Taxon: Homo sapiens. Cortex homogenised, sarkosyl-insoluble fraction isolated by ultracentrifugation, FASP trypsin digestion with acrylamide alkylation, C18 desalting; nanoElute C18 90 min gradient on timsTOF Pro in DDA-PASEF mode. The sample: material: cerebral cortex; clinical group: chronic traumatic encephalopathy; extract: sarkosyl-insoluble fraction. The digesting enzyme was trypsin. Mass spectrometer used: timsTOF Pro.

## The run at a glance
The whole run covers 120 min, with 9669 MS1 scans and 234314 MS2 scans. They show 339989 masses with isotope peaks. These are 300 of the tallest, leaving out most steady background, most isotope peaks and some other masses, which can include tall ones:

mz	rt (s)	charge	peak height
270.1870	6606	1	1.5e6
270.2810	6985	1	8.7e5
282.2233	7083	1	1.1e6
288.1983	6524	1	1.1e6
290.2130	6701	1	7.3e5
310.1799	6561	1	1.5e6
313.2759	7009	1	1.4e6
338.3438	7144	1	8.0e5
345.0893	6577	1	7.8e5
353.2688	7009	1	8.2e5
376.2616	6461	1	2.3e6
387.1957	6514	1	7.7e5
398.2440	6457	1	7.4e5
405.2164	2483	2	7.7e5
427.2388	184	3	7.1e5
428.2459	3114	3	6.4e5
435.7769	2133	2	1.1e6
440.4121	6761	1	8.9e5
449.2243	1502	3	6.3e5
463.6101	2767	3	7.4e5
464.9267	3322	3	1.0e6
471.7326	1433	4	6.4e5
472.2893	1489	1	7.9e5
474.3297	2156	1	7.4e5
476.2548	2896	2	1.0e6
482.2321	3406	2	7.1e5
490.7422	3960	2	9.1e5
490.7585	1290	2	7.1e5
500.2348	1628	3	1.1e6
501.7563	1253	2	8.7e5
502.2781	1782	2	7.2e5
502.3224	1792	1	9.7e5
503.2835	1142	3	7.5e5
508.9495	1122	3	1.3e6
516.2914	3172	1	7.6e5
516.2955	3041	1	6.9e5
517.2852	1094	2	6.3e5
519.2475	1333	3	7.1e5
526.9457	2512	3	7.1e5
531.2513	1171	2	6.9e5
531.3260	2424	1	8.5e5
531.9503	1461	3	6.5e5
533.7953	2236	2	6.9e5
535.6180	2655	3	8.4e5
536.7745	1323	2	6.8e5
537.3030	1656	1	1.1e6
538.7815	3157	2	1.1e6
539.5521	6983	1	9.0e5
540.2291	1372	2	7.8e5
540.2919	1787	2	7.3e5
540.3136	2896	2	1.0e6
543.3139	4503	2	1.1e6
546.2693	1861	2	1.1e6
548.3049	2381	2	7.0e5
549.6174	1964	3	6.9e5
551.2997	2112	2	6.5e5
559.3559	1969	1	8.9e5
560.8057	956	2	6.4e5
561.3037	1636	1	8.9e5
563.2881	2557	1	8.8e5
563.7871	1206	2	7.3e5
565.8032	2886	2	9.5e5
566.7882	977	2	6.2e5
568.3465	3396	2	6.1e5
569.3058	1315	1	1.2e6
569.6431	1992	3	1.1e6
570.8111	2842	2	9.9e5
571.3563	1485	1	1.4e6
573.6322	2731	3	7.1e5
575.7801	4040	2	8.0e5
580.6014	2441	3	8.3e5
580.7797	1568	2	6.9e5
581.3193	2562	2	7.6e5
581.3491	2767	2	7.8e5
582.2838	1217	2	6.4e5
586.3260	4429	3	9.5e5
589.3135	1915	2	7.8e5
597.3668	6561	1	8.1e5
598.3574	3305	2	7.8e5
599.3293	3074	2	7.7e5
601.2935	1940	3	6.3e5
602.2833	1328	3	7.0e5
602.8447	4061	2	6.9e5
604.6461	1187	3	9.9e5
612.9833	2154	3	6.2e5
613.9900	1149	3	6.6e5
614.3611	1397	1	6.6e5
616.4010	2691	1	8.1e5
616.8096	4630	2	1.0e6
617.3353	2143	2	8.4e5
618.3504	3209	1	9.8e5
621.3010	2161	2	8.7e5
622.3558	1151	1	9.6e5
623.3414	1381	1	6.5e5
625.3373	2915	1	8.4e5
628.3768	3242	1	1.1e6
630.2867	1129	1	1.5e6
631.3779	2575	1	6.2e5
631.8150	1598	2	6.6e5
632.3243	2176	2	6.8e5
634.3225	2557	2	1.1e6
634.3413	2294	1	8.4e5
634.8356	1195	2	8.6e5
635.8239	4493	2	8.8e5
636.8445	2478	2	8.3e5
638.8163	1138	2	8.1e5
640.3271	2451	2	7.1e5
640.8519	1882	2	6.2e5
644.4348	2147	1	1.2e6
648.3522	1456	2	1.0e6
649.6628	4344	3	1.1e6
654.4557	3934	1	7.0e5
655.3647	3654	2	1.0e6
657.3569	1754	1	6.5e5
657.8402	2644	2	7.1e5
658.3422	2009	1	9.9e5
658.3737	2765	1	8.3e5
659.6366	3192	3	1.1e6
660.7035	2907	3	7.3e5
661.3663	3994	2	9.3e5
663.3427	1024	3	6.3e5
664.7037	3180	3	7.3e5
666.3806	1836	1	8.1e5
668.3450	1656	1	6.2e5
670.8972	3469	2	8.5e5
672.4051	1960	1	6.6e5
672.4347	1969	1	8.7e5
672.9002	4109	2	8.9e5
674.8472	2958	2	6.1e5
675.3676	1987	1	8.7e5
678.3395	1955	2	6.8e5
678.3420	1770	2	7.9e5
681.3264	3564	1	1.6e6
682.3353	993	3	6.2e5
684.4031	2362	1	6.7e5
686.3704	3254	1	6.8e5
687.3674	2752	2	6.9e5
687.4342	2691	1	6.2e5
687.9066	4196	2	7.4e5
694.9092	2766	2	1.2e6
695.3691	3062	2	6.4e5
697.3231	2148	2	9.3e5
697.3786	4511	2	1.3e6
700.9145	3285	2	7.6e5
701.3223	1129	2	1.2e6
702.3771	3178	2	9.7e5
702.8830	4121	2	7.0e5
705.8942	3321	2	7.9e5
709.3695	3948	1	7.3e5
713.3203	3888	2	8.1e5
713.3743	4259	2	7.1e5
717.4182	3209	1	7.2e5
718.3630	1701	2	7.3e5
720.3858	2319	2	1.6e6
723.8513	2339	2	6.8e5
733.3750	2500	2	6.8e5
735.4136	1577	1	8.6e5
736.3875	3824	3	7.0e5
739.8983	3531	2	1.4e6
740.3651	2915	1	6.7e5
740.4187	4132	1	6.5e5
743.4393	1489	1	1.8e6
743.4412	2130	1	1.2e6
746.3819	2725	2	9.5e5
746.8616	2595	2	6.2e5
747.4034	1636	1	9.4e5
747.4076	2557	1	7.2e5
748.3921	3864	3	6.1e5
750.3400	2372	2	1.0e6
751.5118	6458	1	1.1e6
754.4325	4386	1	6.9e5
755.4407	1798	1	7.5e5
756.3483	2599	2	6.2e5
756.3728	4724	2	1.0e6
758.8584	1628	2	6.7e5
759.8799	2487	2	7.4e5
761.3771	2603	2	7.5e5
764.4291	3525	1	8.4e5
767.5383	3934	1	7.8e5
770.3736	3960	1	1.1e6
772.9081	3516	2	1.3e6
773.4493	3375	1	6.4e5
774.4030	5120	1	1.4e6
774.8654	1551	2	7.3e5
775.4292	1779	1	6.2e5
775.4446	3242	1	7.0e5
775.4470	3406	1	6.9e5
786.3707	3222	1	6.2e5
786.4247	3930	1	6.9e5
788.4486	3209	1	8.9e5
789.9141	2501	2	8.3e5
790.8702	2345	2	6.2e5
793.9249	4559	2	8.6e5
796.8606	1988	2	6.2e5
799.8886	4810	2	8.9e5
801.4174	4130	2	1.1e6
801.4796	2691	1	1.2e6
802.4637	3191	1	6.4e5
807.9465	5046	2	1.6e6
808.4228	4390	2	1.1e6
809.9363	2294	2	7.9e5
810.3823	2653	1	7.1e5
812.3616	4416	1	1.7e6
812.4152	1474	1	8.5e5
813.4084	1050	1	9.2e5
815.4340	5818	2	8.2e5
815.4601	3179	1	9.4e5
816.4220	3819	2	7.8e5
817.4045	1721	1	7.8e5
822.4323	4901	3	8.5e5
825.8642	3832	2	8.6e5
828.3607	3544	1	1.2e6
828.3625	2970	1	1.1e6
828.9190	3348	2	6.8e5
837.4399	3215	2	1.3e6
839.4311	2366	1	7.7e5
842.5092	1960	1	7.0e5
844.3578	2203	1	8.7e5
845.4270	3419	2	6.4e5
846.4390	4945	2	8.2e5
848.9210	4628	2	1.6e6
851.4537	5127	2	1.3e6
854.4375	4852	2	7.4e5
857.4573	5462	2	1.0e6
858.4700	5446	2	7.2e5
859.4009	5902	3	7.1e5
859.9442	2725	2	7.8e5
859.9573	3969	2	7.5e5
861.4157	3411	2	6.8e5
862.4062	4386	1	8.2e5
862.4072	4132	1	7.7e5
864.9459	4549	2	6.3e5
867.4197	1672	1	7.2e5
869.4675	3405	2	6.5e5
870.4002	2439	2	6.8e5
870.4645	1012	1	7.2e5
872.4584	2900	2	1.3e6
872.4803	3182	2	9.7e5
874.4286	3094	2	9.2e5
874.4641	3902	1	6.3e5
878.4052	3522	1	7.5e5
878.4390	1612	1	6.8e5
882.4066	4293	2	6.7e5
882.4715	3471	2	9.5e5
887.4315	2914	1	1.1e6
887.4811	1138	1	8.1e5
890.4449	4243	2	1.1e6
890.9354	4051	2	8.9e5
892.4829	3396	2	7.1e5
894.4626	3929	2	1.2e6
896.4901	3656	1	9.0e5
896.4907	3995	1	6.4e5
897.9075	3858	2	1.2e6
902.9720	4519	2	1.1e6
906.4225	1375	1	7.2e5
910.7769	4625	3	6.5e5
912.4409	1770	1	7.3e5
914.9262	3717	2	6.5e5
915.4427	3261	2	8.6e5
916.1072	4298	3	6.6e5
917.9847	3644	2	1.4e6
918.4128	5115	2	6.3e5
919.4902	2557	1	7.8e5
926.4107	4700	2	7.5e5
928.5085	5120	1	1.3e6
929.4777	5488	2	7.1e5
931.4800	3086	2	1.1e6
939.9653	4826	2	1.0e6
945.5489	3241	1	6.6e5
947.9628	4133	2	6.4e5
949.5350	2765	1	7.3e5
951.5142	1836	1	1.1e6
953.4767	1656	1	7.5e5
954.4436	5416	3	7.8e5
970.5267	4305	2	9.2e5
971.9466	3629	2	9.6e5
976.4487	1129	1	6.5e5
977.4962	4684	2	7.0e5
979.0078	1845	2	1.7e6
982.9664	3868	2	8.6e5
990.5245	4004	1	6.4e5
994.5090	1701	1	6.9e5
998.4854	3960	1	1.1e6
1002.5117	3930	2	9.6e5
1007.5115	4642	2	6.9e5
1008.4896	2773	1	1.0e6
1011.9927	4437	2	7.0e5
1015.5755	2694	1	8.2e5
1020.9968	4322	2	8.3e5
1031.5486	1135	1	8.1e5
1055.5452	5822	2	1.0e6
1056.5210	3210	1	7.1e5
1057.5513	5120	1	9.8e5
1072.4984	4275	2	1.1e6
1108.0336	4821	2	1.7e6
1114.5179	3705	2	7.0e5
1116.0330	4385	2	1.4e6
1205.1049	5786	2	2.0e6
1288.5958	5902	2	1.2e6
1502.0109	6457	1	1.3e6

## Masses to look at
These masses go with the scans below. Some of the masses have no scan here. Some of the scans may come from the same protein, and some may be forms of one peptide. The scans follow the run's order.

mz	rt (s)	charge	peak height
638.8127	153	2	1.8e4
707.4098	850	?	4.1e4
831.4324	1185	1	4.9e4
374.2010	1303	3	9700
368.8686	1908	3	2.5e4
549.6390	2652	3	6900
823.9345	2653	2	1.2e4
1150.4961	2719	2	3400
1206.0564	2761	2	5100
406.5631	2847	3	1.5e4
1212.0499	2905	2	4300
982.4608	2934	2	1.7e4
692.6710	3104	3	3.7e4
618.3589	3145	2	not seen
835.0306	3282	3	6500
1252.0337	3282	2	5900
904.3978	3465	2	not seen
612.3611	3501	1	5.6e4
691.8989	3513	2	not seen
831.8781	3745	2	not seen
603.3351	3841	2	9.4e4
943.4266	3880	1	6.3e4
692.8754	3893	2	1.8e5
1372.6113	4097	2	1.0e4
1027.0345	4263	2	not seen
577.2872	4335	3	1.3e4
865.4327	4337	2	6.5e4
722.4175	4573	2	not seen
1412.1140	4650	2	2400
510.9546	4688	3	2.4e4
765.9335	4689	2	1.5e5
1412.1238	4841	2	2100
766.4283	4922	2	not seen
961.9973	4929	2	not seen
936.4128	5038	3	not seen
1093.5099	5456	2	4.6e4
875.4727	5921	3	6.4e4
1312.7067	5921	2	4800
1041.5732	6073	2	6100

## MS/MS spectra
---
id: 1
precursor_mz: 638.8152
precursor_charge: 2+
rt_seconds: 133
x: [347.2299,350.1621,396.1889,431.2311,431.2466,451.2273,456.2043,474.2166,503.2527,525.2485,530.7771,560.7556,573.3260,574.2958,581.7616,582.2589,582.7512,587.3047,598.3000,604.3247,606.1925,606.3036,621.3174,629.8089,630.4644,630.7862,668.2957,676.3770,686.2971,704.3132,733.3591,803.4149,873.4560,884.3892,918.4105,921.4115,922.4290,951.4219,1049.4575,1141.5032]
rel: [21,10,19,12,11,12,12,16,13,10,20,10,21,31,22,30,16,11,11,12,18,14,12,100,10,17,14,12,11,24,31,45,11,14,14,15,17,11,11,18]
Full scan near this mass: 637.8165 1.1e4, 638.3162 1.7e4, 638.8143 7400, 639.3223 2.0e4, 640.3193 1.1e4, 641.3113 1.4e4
Candidate: ESKEETPEVTK
Assignment confidence: 99%
Source protein: Microtubule-associated protein 1B (MAP1B, P46821)
Peak assignments:
- y3, 347.2299
- b4-H2O, 456.2043
- b4, 474.2166
- y9 2+, 530.7771
- y5, 573.3260
- y10 2+, 574.2958
- p-H2O 2+, 629.8089
- b6-H2O, 686.2971
- b6, 704.3132
- y7, 803.4149

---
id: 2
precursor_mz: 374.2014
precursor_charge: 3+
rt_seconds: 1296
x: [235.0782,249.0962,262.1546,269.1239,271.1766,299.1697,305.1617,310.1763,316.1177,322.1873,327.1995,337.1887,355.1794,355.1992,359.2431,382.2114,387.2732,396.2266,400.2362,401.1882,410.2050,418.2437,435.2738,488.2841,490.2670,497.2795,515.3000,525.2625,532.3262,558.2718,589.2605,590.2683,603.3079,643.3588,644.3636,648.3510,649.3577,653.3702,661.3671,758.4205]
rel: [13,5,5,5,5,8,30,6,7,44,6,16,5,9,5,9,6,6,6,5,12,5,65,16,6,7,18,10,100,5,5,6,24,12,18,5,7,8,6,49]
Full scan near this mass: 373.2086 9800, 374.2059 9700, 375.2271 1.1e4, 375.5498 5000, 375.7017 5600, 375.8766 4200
Candidate: SM[+15.9949]KPEPLFR
Assignment confidence: 99%
Source protein: Microtubule-associated protein 1B (MAP1B, P46821)
Peak assignments:
- b2, 235.0782
- b3-CH4SO, 299.1697
- y2-NH3, 305.1617
- y2, 322.1873
- int. KPE-H2O, 337.1887
- int. KPE, 355.1992
- b4-CH4SO, 396.2266
- y3-NH3, 418.2437
- y3, 435.2738
- y4-NH3, 515.3000
- y4, 532.3262
- b5, 589.2605
- y5-H2O, 643.3588
- y5, 661.3671
- y6, 758.4205

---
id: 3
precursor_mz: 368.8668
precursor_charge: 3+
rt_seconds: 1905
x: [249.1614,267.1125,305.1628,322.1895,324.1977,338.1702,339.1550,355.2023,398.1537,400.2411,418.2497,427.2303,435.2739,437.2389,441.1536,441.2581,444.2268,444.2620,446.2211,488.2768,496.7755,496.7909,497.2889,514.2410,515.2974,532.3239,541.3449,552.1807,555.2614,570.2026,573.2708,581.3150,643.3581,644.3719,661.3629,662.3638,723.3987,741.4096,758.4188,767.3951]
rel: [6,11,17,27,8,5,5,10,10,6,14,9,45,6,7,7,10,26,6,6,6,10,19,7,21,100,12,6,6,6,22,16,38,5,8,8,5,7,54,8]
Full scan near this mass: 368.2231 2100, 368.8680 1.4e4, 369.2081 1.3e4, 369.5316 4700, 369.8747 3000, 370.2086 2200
Relative to scan 2, the neutral mass is about 16.00 Da lighter. The peaks in common include scan 2's y2, y3, y4, y5 and y6. Shifted by that mass: that scan's b5 to 573.2708.
Candidate: SMKPEPLFR
Assignment confidence: 99%
Source protein: Microtubule-associated protein 1B (MAP1B, P46821)
Peak assignments:
- y2-NH3, 305.1628
- y2, 322.1895
- y3-NH3, 418.2497
- y3, 435.2739
- int. PEPL, 437.2389
- b4, 444.2268
- y4-NH3, 515.2974
- y4, 532.3239
- b5-H2O, 555.2614
- b5, 573.2708
- y5-H2O, 643.3581
- y5, 661.3629
- y6, 758.4188

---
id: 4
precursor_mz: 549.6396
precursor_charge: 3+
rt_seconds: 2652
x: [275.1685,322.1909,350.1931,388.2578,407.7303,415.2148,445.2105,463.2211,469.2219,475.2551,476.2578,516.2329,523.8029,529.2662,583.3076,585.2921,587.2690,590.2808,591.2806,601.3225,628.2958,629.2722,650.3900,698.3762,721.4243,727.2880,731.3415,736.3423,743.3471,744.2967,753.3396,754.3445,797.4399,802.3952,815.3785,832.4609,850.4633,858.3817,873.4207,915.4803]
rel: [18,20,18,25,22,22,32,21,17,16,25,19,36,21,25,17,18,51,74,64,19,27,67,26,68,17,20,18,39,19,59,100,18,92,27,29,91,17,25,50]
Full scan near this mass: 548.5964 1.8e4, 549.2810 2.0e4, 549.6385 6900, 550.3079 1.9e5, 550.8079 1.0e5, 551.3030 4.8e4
Candidate: LKETEPVEAYVIQK
Assignment confidence: 99%
Source protein: Microtubule-associated protein 1B (MAP1B, P46821)
Peak assignments:
- y2, 275.1685
- y3, 388.2578
- int. VEAY, 463.2211
- y9 2+, 523.8029
- b5-H2O, 583.3076
- b5, 601.3225
- y5, 650.3900
- b6, 698.3762
- y6, 721.4243
- b7, 797.4399
- y7-H2O, 832.4609
- y7, 850.4633

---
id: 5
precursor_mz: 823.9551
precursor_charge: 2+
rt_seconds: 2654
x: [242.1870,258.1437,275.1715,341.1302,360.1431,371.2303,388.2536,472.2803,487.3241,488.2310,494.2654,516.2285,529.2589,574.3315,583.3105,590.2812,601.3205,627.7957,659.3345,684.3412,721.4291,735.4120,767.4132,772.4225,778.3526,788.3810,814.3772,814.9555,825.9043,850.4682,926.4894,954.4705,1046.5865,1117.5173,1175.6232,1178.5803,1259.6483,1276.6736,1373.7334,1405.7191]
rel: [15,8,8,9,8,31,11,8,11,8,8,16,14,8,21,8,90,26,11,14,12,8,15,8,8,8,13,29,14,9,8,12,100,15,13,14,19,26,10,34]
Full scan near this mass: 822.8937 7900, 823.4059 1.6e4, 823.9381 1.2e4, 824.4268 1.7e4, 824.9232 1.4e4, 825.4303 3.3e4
The same neutral mass as scan 4, at another charge and at about the same time. The peaks in common include that scan's b5, y2, y3, y6 and y7.
Candidate: LKETEPVEAYVIQK
Assignment confidence: 99%
Source protein: Microtubule-associated protein 1B (MAP1B, P46821)
Peak assignments:
- b2, 242.1870
- y2-NH3, 258.1437
- y2, 275.1715
- int. ETE, 360.1431
- b3, 371.2303
- y3, 388.2536
- b4, 472.2803
- y4, 487.3241
- b5-H2O, 583.3105
- b5, 601.3205
- y6, 721.4291
- y13 2+, 767.4132
- p-H2O 2+, 814.9555
- y7, 850.4682
- b8, 926.4894
- y9, 1046.5865
- y10, 1175.6232
- b11, 1259.6483
- y11, 1276.6736
- y12, 1405.7191

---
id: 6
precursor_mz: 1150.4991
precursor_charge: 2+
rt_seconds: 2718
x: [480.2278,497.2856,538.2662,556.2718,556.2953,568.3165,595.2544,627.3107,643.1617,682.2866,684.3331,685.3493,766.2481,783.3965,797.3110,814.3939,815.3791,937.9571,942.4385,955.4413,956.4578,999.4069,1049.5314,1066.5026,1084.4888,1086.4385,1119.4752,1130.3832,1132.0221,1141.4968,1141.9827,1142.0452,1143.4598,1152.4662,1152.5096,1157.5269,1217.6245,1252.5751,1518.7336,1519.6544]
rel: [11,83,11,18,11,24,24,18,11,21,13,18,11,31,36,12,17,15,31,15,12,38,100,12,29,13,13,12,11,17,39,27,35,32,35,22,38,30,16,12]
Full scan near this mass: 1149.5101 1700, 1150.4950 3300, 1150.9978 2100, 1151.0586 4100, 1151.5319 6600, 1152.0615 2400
Candidate: IAELEEEQSQGSTTN[+0.9840]SDWM[+15.9949]K
Assignment confidence: 80%
Other candidates: IAELEEEQSQGSTTN[+0.9840]SDW[+15.9949]MK (prob. 20%)
Source protein: Microtubule-associated protein 1B (MAP1B, P46821)
Peak assignments, assuming the first:
- y3, 480.2278
- b5, 556.2953
- y4, 595.2544
- y5, 682.2866
- y6, 797.3110
- b8, 942.4385
- y8, 999.4069
- y9, 1086.4385
- p-H2O 2+, 1141.4968
- p-NH3 2+, 1141.9827
- y10, 1143.4598
- b10, 1157.5269

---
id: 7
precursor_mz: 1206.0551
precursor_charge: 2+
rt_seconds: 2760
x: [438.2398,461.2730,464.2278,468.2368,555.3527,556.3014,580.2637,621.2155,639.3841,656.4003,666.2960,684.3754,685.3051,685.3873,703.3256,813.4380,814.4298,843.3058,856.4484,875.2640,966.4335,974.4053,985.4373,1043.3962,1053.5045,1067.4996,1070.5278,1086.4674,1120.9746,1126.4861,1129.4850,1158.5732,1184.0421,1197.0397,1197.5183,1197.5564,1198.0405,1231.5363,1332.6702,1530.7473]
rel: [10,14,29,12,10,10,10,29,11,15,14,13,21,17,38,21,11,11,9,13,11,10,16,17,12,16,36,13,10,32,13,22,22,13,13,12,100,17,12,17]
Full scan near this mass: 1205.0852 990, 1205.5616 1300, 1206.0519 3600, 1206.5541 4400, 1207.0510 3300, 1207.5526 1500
Candidate: KIAELEEEQSQGSTTNSDWMK
Assignment confidence: 90%
Source protein: Microtubule-associated protein 1B (MAP1B, P46821)
Peak assignments:
- y3, 464.2278
- b5, 555.3527
- y5, 666.2960
- b7, 813.4380
- y17 2+, 985.4373
- b9-NH3, 1053.5045
- b19 2+, 1067.4996
- b9, 1070.5278
- y10, 1126.4861
- p-H2O 2+, 1197.0397
- p-NH3 2+, 1197.5564
- b14, 1530.7473

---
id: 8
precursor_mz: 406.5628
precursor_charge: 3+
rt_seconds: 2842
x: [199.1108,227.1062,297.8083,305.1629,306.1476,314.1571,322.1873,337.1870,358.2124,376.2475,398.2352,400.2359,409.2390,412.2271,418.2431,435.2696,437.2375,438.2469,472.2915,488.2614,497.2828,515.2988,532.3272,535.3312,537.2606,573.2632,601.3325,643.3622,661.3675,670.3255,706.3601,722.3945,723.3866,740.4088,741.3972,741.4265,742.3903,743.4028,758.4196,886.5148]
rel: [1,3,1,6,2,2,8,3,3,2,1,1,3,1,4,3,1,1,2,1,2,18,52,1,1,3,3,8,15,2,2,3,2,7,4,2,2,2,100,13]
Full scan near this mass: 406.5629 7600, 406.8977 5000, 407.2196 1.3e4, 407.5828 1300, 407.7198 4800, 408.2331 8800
Against scan 3, the neutral mass is about 113.09 Da heavier. The peaks in common include that scan's y2, y3, y4, y5 and y6.
Candidate: LSMKPEPLFR
Assignment confidence: 99%
Source protein: Microtubule-associated protein 1B (MAP1B, P46821)
Peak assignments:
- y2-NH3, 305.1629
- b3-H2O, 314.1571
- y2, 322.1873
- int. PLF, 358.2124
- y3-NH3, 418.2431
- y3, 435.2696
- int. PEPL, 437.2375
- y4-NH3, 515.2988
- y4, 532.3272
- y5-H2O, 643.3622
- y5, 661.3675
- y6-H2O, 740.4088
- y6-NH3, 741.3972
- y6, 758.4196
- y7, 886.5148

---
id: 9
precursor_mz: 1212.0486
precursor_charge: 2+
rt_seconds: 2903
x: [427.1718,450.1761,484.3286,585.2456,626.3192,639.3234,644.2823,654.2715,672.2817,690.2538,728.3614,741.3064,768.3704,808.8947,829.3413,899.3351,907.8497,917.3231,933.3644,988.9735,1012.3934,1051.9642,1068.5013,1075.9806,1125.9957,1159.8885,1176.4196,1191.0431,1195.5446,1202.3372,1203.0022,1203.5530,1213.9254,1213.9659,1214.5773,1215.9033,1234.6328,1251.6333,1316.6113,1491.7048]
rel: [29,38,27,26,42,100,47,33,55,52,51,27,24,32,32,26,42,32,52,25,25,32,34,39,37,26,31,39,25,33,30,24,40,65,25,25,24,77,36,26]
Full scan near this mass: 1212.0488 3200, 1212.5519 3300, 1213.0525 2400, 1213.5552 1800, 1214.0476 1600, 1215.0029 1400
Candidate: TATC[+71.0371]HSSSSPPIDAASAEPYGFR
Assignment confidence: 90%
Source protein: Microtubule-associated protein 1B (MAP1B, P46821)
Peak assignments:
- b5, 585.2456
- y5, 639.3234
- a6, 644.2823
- b6-H2O, 654.2715
- b6, 672.2817
- b7-H2O, 741.3064
- y6, 768.3704
- b9, 933.3644
- y10, 1068.5013
- y21 2+, 1125.9957
- p-NH3 2+, 1203.5530

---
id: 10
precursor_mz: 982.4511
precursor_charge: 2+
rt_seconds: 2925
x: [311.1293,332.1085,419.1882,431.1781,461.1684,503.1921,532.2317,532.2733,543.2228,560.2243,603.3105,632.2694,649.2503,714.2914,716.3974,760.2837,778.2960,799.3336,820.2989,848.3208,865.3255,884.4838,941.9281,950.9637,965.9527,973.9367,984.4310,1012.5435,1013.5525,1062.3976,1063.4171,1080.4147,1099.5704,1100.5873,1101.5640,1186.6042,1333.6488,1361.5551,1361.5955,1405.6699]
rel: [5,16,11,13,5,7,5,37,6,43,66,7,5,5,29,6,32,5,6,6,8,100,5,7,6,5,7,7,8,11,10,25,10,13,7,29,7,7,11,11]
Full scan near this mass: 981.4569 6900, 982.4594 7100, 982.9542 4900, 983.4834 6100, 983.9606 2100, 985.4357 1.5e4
Candidate: TDDVEAM[+15.9949]SSQPALALDER
Assignment confidence: 99%
Source protein: Microtubule-associated protein 1B (MAP1B, P46821)
Peak assignments:
- b3, 332.1085
- y3, 419.1882
- b4, 431.1781
- y4, 532.2733
- b5, 560.2243
- y5, 603.3105
- b7-CH4SO, 714.2914
- y6, 716.3974
- b7-H2O, 760.2837
- b7, 778.2960
- b8, 865.3255
- y8, 884.4838
- p-NH3 2+, 973.9367
- y9, 1012.5435
- y9 isotope, 1013.5525
- b10-H2O, 1062.3976
- b10, 1080.4147
- y10, 1099.5704
- y11, 1186.6042
- y12, 1333.6488
- b13, 1361.5955

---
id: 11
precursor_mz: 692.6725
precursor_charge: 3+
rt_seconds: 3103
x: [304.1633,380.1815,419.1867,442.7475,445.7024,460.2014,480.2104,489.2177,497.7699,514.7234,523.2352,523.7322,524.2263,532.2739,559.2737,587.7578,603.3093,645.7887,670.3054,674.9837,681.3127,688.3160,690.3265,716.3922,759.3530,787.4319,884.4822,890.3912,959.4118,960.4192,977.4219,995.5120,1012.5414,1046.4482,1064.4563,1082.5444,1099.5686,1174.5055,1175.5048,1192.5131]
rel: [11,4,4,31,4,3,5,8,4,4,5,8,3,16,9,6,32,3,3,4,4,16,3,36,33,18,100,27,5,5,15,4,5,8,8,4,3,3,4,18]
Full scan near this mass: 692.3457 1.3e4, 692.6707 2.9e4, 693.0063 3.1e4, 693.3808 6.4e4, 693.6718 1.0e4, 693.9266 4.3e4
Against scan 10, this peptide measures about 112.11 Da heavier. The peaks in common include that scan's y3, y4, y5, y6, y8, y9 and y10. Moved by the same mass: scan 10's b7 to 890.3912 (b8 here), b8 to 977.4219 (b9 here), b10 to 1192.5131 (b11 here).
Candidate: KTDDVEAMSSQPALALDER
Assignment confidence: 99%
Source protein: Microtubule-associated protein 1B (MAP1B, P46821)
Peak assignments:
- y2, 304.1633
- b7 2+, 380.1815
- y3, 419.1867
- y8 2+, 442.7475
- b8 2+, 445.7024
- b4, 460.2014
- b9-H2O 2+, 480.2104
- b9 2+, 489.2177
- y9-H2O 2+, 497.7699
- b10-H2O 2+, 523.7322
- b10-NH3 2+, 524.2263
- y4, 532.2739
- b5, 559.2737
- b11-H2O 2+, 587.7578
- y5, 603.3093
- b6-H2O, 670.3054
- b6, 688.3160
- y6, 716.3922
- b7, 759.3530
- y7, 787.4319
- y8, 884.4822
- b8, 890.3912
- b9-H2O, 959.4118
- b9-H2O isotope, 960.4192
- b9, 977.4219
- y9-NH3, 995.5120
- y9, 1012.5414
- b10-H2O, 1046.4482
- b10, 1064.4563
- y10-NH3, 1082.5444
- y10, 1099.5686
- b11-H2O, 1174.5055
- b11-NH3, 1175.5048
- b11, 1192.5131

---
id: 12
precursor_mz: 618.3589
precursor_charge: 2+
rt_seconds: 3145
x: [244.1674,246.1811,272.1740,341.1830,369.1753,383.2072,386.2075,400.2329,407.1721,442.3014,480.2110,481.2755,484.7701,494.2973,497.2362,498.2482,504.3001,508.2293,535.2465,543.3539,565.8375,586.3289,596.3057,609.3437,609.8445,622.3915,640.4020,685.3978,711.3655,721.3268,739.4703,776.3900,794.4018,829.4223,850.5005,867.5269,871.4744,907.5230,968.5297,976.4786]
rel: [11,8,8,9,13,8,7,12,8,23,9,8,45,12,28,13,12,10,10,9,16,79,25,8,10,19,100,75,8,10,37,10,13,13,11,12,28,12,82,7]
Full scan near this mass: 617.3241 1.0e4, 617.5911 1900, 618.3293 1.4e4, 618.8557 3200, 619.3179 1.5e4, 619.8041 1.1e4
Candidate: DLT[-18.0106]GQVPTPVVK
Assignment confidence: 75%
Other candidates: D[-18.0106]LTGQVPTPVVK (prob. 15%)
Source protein: Microtubule-associated protein 1B (MAP1B, P46821)
Peak assignments, assuming the first:
- y2, 246.1811
- a4, 341.1830
- b4, 369.1753
- y4, 442.3014
- b5-NH3, 480.2110
- int. PTPVV, 494.2973
- b5, 497.2362
- y10 2+, 504.3001
- y5, 543.3539
- b6, 596.3057
- p-H2O 2+, 609.3437
- p-NH3 2+, 609.8445
- y6-H2O, 622.3915
- y6, 640.4020
- y7, 739.4703
- b8-H2O, 776.3900
- b8, 794.4018
- y8-NH3, 850.5005
- y8, 867.5269
- y9-NH3, 907.5230

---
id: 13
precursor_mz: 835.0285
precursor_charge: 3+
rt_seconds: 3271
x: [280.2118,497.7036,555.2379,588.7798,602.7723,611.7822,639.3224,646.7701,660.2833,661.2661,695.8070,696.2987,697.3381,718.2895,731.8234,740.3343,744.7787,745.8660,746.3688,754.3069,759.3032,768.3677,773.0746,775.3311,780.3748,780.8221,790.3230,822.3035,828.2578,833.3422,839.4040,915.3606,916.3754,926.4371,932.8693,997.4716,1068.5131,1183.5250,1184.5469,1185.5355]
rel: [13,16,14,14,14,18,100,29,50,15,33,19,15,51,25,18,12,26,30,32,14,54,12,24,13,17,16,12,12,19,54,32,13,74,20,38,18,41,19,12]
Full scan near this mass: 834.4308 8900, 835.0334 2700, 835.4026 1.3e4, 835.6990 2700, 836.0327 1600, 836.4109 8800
Relative to scan 9, this peptide measures about 79.98 Da heavier. Recurring here: scan 9's y5, y6 and y10.
Candidate: TATC[+71.0371]HSSSS[+79.9663]PPIDAASAEPYGFR
Assignment confidence: 85%
Other candidates: TATC[+71.0371]HSSS[+79.9663]SPPIDAASAEPYGFR (prob. 5%)
Source protein: Microtubule-associated protein 1B (MAP1B, P46821)
Peak assignments, assuming the first:
- b11-H3PO4 2+, 555.2379
- b12-H3PO4 2+, 611.7822
- y5, 639.3224
- y13 2+, 697.3381
- b13 2+, 718.2895
- b15-H3PO4 2+, 740.3343
- y14 2+, 745.8660
- y14 2+ isotope, 746.3688
- b7, 759.3032
- y6, 768.3677
- y15-H3PO4 2+, 780.3748
- y7, 839.4040
- b9-H3PO4, 915.3606
- y8, 926.4371
- b18 2+, 932.8693
- y9, 997.4716
- y10, 1068.5131
- y11, 1183.5250

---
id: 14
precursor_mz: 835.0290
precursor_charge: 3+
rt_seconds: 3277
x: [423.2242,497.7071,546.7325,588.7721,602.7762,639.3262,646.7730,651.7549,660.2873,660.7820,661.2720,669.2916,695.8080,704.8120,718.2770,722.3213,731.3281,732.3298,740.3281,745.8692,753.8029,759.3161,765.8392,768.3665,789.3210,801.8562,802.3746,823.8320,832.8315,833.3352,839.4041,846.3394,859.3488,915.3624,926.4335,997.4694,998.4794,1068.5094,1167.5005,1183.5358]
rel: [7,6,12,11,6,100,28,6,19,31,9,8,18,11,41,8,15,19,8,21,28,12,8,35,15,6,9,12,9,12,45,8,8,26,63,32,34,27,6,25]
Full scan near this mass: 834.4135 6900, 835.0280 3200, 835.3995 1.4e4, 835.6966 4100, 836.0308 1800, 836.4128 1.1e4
The same precursor as scan 13 and at about the same time. Recurring here: that scan's y5, y6, y7, y8, y9, y10, y11 and y14 2+.
Candidate: TATC[+71.0371]HSSSS[+79.9663]PPIDAASAEPYGFR
Assignment confidence: 85%
Source protein: Microtubule-associated protein 1B (MAP1B, P46821)
Peak assignments:
- int. PPID, 423.2242
- y5, 639.3262
- b12-H2O 2+, 651.7549
- b13-H3PO4 2+, 669.2916
- b14-H3PO4 2+, 704.8120
- b13 2+, 718.2770
- b15-H3PO4 2+, 740.3281
- y14 2+, 745.8692
- b14 2+, 753.8029
- b7, 759.3161
- y6, 768.3665
- b15 2+, 789.3210
- p-H3PO4 3+, 802.3746
- b16-H2O 2+, 823.8320
- b16 2+, 832.8315
- b16 2+ isotope, 833.3352
- y7, 839.4041
- b8, 846.3394
- b17-H2O 2+, 859.3488
- b9-H3PO4, 915.3624
- y8, 926.4335
- y9, 997.4694
- y9 isotope, 998.4794
- y10, 1068.5094
- y11, 1183.5358

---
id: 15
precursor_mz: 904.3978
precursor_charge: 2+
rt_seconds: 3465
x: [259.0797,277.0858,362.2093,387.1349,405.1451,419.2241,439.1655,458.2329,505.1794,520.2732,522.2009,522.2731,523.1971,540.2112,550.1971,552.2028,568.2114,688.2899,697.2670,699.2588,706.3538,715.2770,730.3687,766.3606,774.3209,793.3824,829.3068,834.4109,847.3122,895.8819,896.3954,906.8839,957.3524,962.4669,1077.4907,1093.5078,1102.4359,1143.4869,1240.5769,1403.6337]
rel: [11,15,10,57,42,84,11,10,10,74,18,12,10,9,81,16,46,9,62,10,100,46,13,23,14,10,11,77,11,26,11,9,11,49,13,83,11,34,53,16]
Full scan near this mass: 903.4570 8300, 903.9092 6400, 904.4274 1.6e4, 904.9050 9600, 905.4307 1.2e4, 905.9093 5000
Candidate: EM[+15.9949]QYFMQQWTGTNK
Assignment confidence: 99%
Source protein: Microtubule-associated protein 1B (MAP1B, P46821)
Peak assignments:
- b2-H2O, 259.0797
- b2, 277.0858
- y3, 362.2093
- b3-H2O, 387.1349
- b3, 405.1451
- y4, 419.2241
- int. M[+15.9949]QY, 439.1655
- y5, 520.2732
- a4, 540.2112
- b4-H2O, 550.1971
- b4, 568.2114
- b5-H2O, 697.2670
- y6, 706.3538
- b5, 715.2770
- y12 2+, 766.3606
- y7, 834.4109
- p-NH3 2+, 895.8819
- b7-NH3, 957.3524
- y8, 962.4669
- y9, 1093.5078
- b8, 1102.4359
- y10, 1240.5769
- y11, 1403.6337

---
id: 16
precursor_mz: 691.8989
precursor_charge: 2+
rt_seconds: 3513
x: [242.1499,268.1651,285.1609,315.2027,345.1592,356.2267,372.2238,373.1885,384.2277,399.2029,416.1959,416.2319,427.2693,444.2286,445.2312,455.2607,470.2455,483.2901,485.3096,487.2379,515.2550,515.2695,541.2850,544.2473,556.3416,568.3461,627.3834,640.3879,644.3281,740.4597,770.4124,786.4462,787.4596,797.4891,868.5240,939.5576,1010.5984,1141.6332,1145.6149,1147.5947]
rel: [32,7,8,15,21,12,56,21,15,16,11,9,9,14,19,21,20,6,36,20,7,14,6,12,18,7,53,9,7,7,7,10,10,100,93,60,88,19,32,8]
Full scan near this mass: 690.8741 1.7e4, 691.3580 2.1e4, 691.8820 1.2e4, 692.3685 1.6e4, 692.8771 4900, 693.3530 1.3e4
Candidate: AAVMAAAGIAAIGPAK
Assignment confidence: 99%
Source protein: Microtubule-associated protein 1B (MAP1B, P46821)
Peak assignments:
- b3, 242.1499
- int. IGP, 268.1651
- y3, 315.2027
- int. MAAA, 345.1592
- y4, 372.2238
- b4, 373.1885
- a5, 416.2319
- b5, 444.2286
- y5, 485.3096
- b6, 515.2695
- y6, 556.3416
- y7, 627.3834
- y8, 740.4597
- y9, 797.4891
- y10, 868.5240
- y11, 939.5576
- y12, 1010.5984
- y13, 1141.6332

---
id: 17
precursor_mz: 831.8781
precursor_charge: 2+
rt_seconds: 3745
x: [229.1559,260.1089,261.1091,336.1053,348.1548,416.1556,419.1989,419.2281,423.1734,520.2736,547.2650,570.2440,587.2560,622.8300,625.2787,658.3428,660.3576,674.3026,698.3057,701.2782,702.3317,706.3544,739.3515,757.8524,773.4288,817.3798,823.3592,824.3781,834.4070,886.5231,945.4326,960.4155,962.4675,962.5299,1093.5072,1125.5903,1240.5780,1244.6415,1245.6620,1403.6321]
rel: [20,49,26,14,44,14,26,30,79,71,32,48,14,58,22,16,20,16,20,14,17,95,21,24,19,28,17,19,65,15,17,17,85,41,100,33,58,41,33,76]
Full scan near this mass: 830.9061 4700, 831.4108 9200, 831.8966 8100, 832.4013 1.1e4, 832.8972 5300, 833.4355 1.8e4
Compared with scan 15, this peptide measures about 145.04 Da lighter. Shared peaks include scan 15's y4, y5, y6, y7, y8, y9, y10 and y11. Moved by the same mass: scan 15's b3 to 260.1089 (b2 here), b4 to 423.1734 (b3 here), b5 to 570.2440 (b4 here).
Candidate: MQYFMQQWTGTNK
Assignment confidence: 99%
Source protein: Microtubule-associated protein 1B (MAP1B, P46821)
Peak assignments:
- b2, 260.1089
- y4, 419.2281
- b3, 423.1734
- y5, 520.2736
- y9 2+, 547.2650
- b4, 570.2440
- b5, 701.2782
- y11 2+, 702.3317
- y6, 706.3544
- y12-NH3 2+, 757.8524
- y7-NH3, 817.3798
- p-NH3 2+, 823.3592
- y7, 834.4070
- y8-NH3, 945.4326
- y8, 962.4675
- y9, 1093.5072
- y10, 1240.5780
- y11, 1403.6321

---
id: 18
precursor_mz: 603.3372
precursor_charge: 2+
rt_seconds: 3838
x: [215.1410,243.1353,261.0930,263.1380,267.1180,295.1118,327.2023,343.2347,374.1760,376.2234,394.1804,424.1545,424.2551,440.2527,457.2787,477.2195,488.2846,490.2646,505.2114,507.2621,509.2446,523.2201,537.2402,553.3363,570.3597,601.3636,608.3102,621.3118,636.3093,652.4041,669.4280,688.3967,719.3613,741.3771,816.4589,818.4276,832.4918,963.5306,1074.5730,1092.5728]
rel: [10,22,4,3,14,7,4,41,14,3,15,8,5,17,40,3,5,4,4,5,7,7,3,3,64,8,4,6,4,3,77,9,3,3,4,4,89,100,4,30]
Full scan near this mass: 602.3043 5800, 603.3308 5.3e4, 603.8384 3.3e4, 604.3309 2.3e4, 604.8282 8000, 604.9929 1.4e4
Candidate: LEMYVLNPVK
Assignment confidence: 99%
Source protein: Microtubule-associated protein 1B (MAP1B, P46821)
Peak assignments:
- a2, 215.1410
- b2, 243.1353
- int. EM, 261.0930
- int. YV, 263.1380
- int. MY-CO, 267.1180
- int. MY, 295.1118
- int. VLN, 327.2023
- y3, 343.2347
- b3, 374.1760
- int. YVL, 376.2234
- int. MYV, 394.1804
- int. EMY, 424.1545
- int. VLNP, 424.2551
- y4-NH3, 440.2527
- y4, 457.2787
- int. YVLN, 490.2646
- int. MYVL, 507.2621
- a4, 509.2446
- int. EMYV, 523.2201
- b4, 537.2402
- y5-NH3, 553.3363
- y5, 570.3597
- a5, 608.3102
- b5, 636.3093
- y6-NH3, 652.4041
- y6, 669.4280
- y7, 832.4918
- y8, 963.5306
- y9-H2O, 1074.5730
- y9, 1092.5728

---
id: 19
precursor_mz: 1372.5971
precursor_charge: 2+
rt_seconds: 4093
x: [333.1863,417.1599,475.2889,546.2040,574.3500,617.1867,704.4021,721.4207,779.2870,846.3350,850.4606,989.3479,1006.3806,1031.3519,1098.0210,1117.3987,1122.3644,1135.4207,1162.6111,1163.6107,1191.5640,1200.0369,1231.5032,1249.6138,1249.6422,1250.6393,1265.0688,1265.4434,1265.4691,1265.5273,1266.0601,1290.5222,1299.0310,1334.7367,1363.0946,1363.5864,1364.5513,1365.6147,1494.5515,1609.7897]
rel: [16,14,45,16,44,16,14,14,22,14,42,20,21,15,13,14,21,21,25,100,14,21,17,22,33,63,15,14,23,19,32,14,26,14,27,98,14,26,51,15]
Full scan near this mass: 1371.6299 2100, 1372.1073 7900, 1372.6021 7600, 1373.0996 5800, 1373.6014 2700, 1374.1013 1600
Candidate: DVMSDETNNEETESPSQEFVNITK selected as M+1
Assignment confidence: 60%
Other candidates: DVMSDETNNEETESPSQ[+0.9840]EFVNITK (prob. 20%)
Source protein: Microtubule-associated protein 1B (MAP1B, P46821), if the peptide is right
Peak assignments, assuming the first:
- y4, 475.2889
- y5, 574.3500
- y6-NH3, 704.4021
- y6, 721.4207
- y7, 850.4606
- b9-NH3, 989.3479
- b9, 1006.3806
- b10-H2O, 1117.3987
- b10, 1135.4207
- y10, 1162.6111
- y10 isotope, 1163.6107
- y11, 1249.6422
- y11 isotope, 1250.6393
- y22 2+, 1265.0688
- p-H2O 2+, 1363.0946
- p-NH3 2+, 1363.5864
- b13, 1494.5515

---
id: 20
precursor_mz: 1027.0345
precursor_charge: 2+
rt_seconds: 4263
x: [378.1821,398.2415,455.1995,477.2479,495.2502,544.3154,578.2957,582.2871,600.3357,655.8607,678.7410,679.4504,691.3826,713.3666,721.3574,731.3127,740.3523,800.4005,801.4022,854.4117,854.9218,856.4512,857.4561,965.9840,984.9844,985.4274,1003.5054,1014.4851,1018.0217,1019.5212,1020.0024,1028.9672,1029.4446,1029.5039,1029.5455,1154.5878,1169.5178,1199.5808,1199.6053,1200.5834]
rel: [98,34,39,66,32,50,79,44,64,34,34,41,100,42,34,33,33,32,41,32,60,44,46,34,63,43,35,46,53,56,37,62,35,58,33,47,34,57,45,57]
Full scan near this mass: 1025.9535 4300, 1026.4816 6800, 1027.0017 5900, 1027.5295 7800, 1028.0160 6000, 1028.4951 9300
Candidate: KLGDVSPTQIDVSQFGSFK
Assignment confidence: 90%
Source protein: Microtubule-associated protein 1B (MAP1B, P46821)
Peak assignments:
- b6, 600.3357
- y6, 713.3666
- y7, 800.4005
- y9, 1014.4851
- p-H2O 2+, 1018.0217
- b11, 1154.5878

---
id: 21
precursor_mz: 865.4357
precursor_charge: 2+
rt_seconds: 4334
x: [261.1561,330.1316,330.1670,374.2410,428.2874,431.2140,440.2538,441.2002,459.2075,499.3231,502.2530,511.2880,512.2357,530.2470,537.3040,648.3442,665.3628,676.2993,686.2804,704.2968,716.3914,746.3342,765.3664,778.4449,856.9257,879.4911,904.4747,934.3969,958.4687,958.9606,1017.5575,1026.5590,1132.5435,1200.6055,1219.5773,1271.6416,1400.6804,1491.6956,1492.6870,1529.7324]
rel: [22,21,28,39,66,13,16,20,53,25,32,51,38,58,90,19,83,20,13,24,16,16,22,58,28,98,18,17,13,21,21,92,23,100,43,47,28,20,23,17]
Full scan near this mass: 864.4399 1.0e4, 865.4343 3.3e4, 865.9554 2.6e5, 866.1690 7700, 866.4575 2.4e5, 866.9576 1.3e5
Candidate: SIEEAC[+71.0371]FTLQYLNK
Assignment confidence: 99%
Source protein: Microtubule-associated protein 1B (MAP1B, P46821)
Peak assignments:
- y2, 261.1561
- int. EEA, 330.1316
- b3, 330.1670
- y3, 374.2410
- a4, 431.2140
- y7 2+, 440.2538
- b4-H2O, 441.2002
- b4, 459.2075
- a5, 502.2530
- b5-H2O, 512.2357
- b5, 530.2470
- y4, 537.3040
- y5-NH3, 648.3442
- y5, 665.3628
- a6, 676.2993
- b6-H2O, 686.2804
- b6, 704.2968
- y12 2+, 765.3664
- y6, 778.4449
- p-NH3 2+, 856.9257
- y7, 879.4911
- b8-H2O, 934.3969
- y8, 1026.5590
- y9, 1200.6055
- y10, 1271.6416
- y11, 1400.6804
- y12, 1529.7324

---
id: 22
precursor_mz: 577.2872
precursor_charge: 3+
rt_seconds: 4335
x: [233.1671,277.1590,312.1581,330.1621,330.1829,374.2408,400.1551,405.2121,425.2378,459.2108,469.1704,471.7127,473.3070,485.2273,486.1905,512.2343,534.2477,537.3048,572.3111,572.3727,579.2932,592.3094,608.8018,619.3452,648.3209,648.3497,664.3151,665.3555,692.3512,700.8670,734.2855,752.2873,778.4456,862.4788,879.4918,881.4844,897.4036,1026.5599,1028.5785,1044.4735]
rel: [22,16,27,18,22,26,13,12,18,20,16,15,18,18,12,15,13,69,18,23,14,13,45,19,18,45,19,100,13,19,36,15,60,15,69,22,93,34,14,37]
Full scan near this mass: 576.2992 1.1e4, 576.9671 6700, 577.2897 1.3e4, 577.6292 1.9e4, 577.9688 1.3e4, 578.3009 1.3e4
Same neutral mass as scan 21, in a different charge state and at about the same time. Shared peaks include that scan's b3, b4, y3, y4, y5, y6, y7 and y8.
Candidate: SIEEAC[+71.0371]FTLQYLNK
Assignment confidence: 99%
Source protein: Microtubule-associated protein 1B (MAP1B, P46821)
Peak assignments:
- b3-H2O, 312.1581
- b3, 330.1621
- y3, 374.2408
- int. LQY, 405.2121
- b4, 459.2108
- b5-H2O, 512.2343
- y4, 537.3048
- y5, 665.3555
- y6, 778.4456
- y7-NH3, 862.4788
- y7, 879.4918
- y8, 1026.5599

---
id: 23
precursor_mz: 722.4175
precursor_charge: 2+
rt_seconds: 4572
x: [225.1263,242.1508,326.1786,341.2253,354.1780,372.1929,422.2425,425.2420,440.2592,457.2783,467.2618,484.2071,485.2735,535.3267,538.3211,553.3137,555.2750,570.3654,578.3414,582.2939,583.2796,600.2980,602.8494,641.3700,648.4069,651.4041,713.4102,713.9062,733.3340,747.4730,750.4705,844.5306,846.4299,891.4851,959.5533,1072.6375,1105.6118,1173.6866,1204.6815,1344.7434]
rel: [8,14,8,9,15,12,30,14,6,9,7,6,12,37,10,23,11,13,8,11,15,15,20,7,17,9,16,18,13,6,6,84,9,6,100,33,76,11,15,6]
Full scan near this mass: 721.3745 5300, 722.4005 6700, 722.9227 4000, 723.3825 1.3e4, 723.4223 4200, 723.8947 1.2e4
Candidate: VGNTIDPVILFQK
Assignment confidence: 99%
Source protein: Microtubule-associated protein 1B (MAP1B, P46821)
Peak assignments:
- b4-H2O, 354.1780
- b4, 372.1929
- y3, 422.2425
- int. IDPV, 425.2420
- a5, 457.2783
- b5-H2O, 467.2618
- b5, 485.2735
- y4, 535.3267
- int. PVILF, 570.3654
- y10-H2O 2+, 578.3414
- b6-H2O, 582.2939
- b6-NH3, 583.2796
- b6, 600.2980
- y5, 648.4069
- p-H2O 2+, 713.4102
- p-NH3 2+, 713.9062
- y6, 747.4730
- y7, 844.5306
- b9-H2O, 891.4851
- y8, 959.5533
- y9, 1072.6375
- y10, 1173.6866
- y12, 1344.7434

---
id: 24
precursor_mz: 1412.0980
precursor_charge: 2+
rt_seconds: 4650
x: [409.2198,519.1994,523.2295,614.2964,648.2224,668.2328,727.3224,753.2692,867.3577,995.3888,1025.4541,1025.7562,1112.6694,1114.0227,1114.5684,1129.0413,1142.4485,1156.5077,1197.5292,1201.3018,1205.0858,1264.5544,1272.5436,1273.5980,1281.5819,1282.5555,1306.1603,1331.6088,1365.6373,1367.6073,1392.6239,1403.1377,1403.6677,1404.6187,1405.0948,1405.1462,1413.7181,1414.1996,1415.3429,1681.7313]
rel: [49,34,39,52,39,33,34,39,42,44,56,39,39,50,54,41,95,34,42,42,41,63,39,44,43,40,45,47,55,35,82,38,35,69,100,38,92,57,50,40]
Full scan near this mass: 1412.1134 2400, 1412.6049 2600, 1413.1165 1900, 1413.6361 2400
Candidate: SEQSSM[+15.9949]SIEFGQESPEQSLAMDFSR
Assignment confidence: 90%
Source protein: Microtubule-associated protein 1B (MAP1B, P46821)
Peak assignments:
- y3, 409.2198
- b5, 519.1994
- b6-H2O, 648.2224
- b7, 753.2692
- b9, 995.3888
- b10, 1142.4485
- y12, 1367.6073
- y15, 1681.7313

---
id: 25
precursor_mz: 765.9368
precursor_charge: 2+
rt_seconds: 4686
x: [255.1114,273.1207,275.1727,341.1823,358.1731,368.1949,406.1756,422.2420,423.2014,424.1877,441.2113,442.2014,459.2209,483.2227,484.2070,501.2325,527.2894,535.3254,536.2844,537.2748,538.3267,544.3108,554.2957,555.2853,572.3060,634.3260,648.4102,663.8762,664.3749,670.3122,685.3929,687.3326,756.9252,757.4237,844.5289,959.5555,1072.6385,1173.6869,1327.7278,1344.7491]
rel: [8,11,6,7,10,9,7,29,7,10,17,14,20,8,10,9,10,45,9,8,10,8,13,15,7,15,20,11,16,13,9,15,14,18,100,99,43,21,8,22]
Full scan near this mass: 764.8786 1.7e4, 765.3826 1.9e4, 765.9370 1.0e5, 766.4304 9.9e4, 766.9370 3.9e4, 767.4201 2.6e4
Relative to scan 23, this peptide measures about 87.04 Da heavier. The peaks in common include scan 23's y3, y4, y5, y7, y8, y9, y10 and y12. Shifted by that mass: that scan's b4 to 459.2209 (b5 here), b5 to 572.3060 (b6 here), b6 to 687.3326 (b7 here).
Candidate: SVGNTIDPVILFQK
Assignment confidence: 99%
Source protein: Microtubule-associated protein 1B (MAP1B, P46821)
Peak assignments:
- int. GNT-H2O, 255.1114
- int. GNT, 273.1207
- y2, 275.1727
- b4, 358.1731
- y3, 422.2420
- b5-H2O, 441.2113
- b5-NH3, 442.2014
- b5, 459.2209
- y4, 535.3254
- a6, 544.3108
- b6-H2O, 554.2957
- b6-NH3, 555.2853
- b6, 572.3060
- y5, 648.4102
- y12-H2O 2+, 663.8762
- y12-NH3 2+, 664.3749
- b7-NH3, 670.3122
- b7, 687.3326
- p-H2O 2+, 756.9252
- p-NH3 2+, 757.4237
- y7, 844.5289
- y8, 959.5555
- y9, 1072.6385
- y10, 1173.6869
- y12-NH3, 1327.7278
- y12, 1344.7491

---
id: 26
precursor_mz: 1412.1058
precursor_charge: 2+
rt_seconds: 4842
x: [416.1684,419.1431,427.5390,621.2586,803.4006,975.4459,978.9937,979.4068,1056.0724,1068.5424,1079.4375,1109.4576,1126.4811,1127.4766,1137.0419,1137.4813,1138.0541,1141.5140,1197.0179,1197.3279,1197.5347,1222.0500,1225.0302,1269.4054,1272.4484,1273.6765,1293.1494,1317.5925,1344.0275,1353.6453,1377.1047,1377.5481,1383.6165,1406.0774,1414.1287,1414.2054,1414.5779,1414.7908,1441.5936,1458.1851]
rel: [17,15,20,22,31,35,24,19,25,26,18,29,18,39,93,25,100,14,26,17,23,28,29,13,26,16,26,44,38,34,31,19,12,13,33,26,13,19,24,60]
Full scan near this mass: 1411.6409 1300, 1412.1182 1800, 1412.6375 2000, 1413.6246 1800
Candidate: SEQSSMSIEFGQESPEQSLAM[+15.9949]DFSR
Assignment confidence: 60%
Source protein: Microtubule-associated protein 1B (MAP1B, P46821), if the peptide is right
Peak assignments:
- b9, 979.4068
- b10-NH3, 1109.4576
- b10, 1126.4811
- y12, 1383.6165

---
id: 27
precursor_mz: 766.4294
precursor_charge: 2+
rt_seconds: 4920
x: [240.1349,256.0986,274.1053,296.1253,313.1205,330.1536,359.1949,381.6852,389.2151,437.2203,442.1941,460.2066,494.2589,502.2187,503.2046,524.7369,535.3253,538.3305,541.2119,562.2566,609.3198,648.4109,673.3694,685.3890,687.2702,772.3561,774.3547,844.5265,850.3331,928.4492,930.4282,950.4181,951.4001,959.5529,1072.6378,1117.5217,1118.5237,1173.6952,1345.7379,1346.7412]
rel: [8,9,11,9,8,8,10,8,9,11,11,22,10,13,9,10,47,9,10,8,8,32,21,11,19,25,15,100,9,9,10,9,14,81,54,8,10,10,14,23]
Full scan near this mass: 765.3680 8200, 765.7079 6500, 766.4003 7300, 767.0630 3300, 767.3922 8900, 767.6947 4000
Against scan 25, the neutral mass is about 0.99 Da heavier. Recurring here: that scan's y4, y5, y7, y8, y9 and y10. Shifted by that mass: that scan's b5 to 460.2066, y12 to 1345.7379.
Candidate: SVGN[+0.9840]TIDPVILFQK
Assignment confidence: 95%
Source protein: Microtubule-associated protein 1B (MAP1B, P46821)
Peak assignments:
- int. GN[+0.9840]T, 274.1053
- b5-H2O, 442.1941
- b5, 460.2066
- y4, 535.3253
- y5, 648.4109
- y12 2+, 673.3694
- y7, 844.5265
- y8, 959.5529
- y9, 1072.6378
- y10, 1173.6952
- y12, 1345.7379
- y12 isotope, 1346.7412

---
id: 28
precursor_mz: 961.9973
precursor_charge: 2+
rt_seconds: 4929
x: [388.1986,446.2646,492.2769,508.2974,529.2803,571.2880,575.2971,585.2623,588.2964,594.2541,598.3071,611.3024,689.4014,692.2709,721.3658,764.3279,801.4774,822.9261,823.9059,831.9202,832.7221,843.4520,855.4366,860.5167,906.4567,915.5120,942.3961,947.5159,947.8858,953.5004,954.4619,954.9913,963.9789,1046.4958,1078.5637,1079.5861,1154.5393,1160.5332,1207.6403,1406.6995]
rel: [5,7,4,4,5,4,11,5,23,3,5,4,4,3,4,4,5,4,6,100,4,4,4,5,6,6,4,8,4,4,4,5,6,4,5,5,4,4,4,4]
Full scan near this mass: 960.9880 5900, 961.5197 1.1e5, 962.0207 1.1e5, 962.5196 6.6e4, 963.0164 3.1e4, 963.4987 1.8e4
Candidate: LFPGNSTQYNILEGLEK
Assignment confidence: 90%
Source protein: Microtubule-associated protein 1B (MAP1B, P46821)
Peak assignments:
- y4, 446.2646
- b5, 529.2803
- y5, 575.2971
- int. PGNSTQ, 585.2623
- b6-H2O, 598.3071
- y7, 801.4774
- y15-H2O 2+, 822.9261
- y15 2+, 831.9202
- y8, 915.5120
- p-NH3 2+, 953.5004
- y9, 1078.5637

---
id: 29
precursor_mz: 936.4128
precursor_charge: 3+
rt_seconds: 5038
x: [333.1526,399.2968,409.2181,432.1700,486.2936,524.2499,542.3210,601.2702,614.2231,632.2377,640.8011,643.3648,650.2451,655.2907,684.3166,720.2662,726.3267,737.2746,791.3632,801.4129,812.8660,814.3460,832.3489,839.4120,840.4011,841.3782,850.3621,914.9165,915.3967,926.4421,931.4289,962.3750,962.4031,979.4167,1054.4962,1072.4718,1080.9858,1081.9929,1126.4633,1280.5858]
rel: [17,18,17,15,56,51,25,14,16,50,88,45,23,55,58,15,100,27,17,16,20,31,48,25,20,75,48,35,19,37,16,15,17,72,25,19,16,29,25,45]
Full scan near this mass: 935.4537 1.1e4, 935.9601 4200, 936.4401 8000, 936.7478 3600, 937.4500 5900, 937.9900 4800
Compared with scan 24, the neutral mass is about 15.96 Da lighter. Recurring here: that scan's y3. Moved by the same mass: scan 24's b9 to 979.4167, b10 to 1126.4633.
Candidate: SEQSSMSIEFGQESPEQSLAMDFSR
Assignment confidence: 99%
Source protein: Microtubule-associated protein 1B (MAP1B, P46821)
Peak assignments:
- y3, 409.2181
- b4, 432.1700
- y4, 524.2499
- b6-H2O, 632.2377
- y11 2+, 640.8011
- b6, 650.2451
- y5, 655.2907
- y12 2+, 684.3166
- y6, 726.3267
- b7, 737.2746
- y14 2+, 812.8660
- b8-H2O, 832.3489
- y7, 839.4120
- y15 2+, 841.3782
- b8, 850.3621
- y16 2+, 914.9165
- y8, 926.4421
- b9-NH3, 962.3750
- b9, 979.4167
- y9, 1054.4962
- b10, 1126.4633
- y11, 1280.5858
Another precursor seems to contribute: LTVIDTPGFGDQINNENC[+71.0371]WEPIEK, charge 3, m/z 935.11; its peaks: y4 486.2936, b5 542.3210, b6 643.3648, y6 801.4129

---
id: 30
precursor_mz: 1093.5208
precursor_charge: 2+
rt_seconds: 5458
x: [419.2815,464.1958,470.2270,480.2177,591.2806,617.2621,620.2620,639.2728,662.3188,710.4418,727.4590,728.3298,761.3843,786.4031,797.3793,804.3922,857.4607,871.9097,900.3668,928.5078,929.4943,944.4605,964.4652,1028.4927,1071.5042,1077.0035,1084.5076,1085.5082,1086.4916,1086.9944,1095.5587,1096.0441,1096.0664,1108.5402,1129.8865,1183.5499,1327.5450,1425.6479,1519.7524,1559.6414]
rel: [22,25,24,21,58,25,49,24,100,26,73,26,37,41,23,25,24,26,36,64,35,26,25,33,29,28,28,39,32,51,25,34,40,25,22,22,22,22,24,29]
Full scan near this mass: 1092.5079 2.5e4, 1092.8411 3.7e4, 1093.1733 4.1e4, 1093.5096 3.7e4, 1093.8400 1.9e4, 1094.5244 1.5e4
Candidate: no reliable match

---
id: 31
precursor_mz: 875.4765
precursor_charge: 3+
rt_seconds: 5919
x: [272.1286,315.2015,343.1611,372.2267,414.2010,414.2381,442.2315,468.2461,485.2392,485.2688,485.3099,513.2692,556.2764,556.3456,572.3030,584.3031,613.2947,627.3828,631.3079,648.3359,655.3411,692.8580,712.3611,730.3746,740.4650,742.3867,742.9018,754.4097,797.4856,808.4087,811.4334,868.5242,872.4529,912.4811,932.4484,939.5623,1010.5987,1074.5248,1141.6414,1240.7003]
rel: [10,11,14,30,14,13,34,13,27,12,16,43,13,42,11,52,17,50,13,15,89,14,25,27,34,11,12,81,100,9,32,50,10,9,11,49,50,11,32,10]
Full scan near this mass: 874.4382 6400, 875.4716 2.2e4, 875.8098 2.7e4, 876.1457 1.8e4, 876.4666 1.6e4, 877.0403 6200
Against scan 16, the neutral mass is about 1241.62 Da heavier. Recurring here: scan 16's y6, y7, y8, y9, y10, y11, y12 and y13.
Candidate: AAEAVAAAVGTGATTAAVMAAAGIAAIGPAK
Assignment confidence: 99%
Source protein: Microtubule-associated protein 1B (MAP1B, P46821)
Peak assignments:
- b3, 272.1286
- y3, 315.2015
- b4, 343.1611
- y4, 372.2267
- a5, 414.2381
- b5, 442.2315
- a6, 485.2688
- y5, 485.3099
- b6, 513.2692
- y6, 556.3456
- b7, 584.3031
- y7, 627.3828
- b8, 655.3411
- y8, 740.4650
- b9, 754.4097
- y9, 797.4856
- b10, 811.4334
- y10, 868.5242
- b11, 912.4811
- y11, 939.5623
- y12, 1010.5987
- y13, 1141.6414
- y14, 1240.7003

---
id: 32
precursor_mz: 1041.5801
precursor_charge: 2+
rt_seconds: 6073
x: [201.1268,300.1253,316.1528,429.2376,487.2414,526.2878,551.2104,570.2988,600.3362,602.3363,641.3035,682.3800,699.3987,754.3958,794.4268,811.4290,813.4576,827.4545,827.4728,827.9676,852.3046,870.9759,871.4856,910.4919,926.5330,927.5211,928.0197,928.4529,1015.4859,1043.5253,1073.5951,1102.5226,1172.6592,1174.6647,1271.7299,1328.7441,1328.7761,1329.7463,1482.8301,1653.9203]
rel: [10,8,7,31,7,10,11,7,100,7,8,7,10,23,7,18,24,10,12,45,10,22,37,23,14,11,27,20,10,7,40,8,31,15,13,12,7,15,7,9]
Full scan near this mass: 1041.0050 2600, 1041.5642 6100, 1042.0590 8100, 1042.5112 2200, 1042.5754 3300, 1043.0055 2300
Candidate: N[+0.9840]LISPDLGVVFLNVPENLK
Assignment confidence: 98%
Source protein: Microtubule-associated protein 1B (MAP1B, P46821)
Peak assignments:
- a2, 201.1268
- b4, 429.2376
- b5, 526.2878
- y5, 600.3362
- b6, 641.3035
- y6-NH3, 682.3800
- y6, 699.3987
- b7, 754.3958
- b8, 811.4290
- y7, 813.4576
- y15 2+, 827.4728
- y16 2+, 870.9759
- b9, 910.4919
- y8, 926.5330
- y17 2+, 927.5211
- y9, 1073.5951
- y10, 1172.6592
- y11, 1271.7299
- y12, 1328.7441
- y12 isotope, 1329.7463
- b14, 1482.8301
- y15, 1653.9203

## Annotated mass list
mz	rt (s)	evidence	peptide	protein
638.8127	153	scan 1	ESKEETPEVTK	MAP1B
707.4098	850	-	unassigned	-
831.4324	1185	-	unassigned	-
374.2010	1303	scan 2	SM[+15.9949]KPEPLFR	MAP1B
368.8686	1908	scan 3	SMKPEPLFR	MAP1B
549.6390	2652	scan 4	LKETEPVEAYVIQK	MAP1B
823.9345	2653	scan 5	LKETEPVEAYVIQK	MAP1B
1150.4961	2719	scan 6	IAELEEEQSQGSTTN[+0.9840]SDWM[+15.9949]K (site uncertain)	MAP1B
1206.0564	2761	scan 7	KIAELEEEQSQGSTTNSDWMK	MAP1B
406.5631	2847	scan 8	LSMKPEPLFR	MAP1B
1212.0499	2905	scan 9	TATC[+71.0371]HSSSSPPIDAASAEPYGFR	MAP1B
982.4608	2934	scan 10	TDDVEAM[+15.9949]SSQPALALDER	MAP1B
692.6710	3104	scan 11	KTDDVEAMSSQPALALDER	MAP1B
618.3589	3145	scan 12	DLT[-18.0106]GQVPTPVVK (site uncertain)	MAP1B
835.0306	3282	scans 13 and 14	TATC[+71.0371]HSSSS[+79.9663]PPIDAASAEPYGFR (site uncertain)	MAP1B
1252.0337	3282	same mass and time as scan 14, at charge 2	TATC[+71.0371]HSSSS[+79.9663]PPIDAASAEPYGFR	MAP1B
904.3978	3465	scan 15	EM[+15.9949]QYFMQQWTGTNK	MAP1B
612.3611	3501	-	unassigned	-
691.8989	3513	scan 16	AAVMAAAGIAAIGPAK	MAP1B
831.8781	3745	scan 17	MQYFMQQWTGTNK	MAP1B
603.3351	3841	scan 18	LEMYVLNPVK	MAP1B
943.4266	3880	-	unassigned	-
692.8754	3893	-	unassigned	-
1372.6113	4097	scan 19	DVMSDETNNEETESPSQEFVNITK selected as M+1 (uncertain)	MAP1B, if the peptide is right
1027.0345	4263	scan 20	KLGDVSPTQIDVSQFGSFK	MAP1B
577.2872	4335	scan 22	SIEEAC[+71.0371]FTLQYLNK	MAP1B
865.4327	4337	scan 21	SIEEAC[+71.0371]FTLQYLNK	MAP1B
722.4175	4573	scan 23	VGNTIDPVILFQK	MAP1B
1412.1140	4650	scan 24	SEQSSM[+15.9949]SIEFGQESPEQSLAMDFSR	MAP1B
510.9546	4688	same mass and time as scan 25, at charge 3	SVGNTIDPVILFQK	MAP1B
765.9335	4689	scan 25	SVGNTIDPVILFQK	MAP1B
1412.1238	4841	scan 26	SEQSSMSIEFGQESPEQSLAM[+15.9949]DFSR (uncertain)	MAP1B, if the peptide is right
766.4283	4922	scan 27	SVGN[+0.9840]TIDPVILFQK	MAP1B
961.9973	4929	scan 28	LFPGNSTQYNILEGLEK	MAP1B
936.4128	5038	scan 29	SEQSSMSIEFGQESPEQSLAMDFSR	MAP1B
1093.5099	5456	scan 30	unassigned	-
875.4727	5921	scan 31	AAEAVAAAVGTGATTAAVMAAAGIAAIGPAK	MAP1B
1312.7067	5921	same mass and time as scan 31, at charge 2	AAEAVAAAVGTGATTAAVMAAAGIAAIGPAK	MAP1B
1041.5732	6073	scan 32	N[+0.9840]LISPDLGVVFLNVPENLK	MAP1B

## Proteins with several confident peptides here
- Scans 1, 2, 3, 4, 5, 6, 7, 8, 9, 10, 11, 12, 13, 14, 15, 16, 17, 18, 20, 21, 22, 23, 24, 25, 27, 28, 29, 31 and 32: 22 peptides of Microtubule-associated protein 1B (MAP1B, P46821). These scans cover residues 327-366, 377-414, 420-429, 433-446, 488-504, 520-531, 560-570, 791-821, 867-880, 1477-1514, 1640-1664 and 1811-1833 of its 2468 residues. Scans 19 and 26 may belong here too.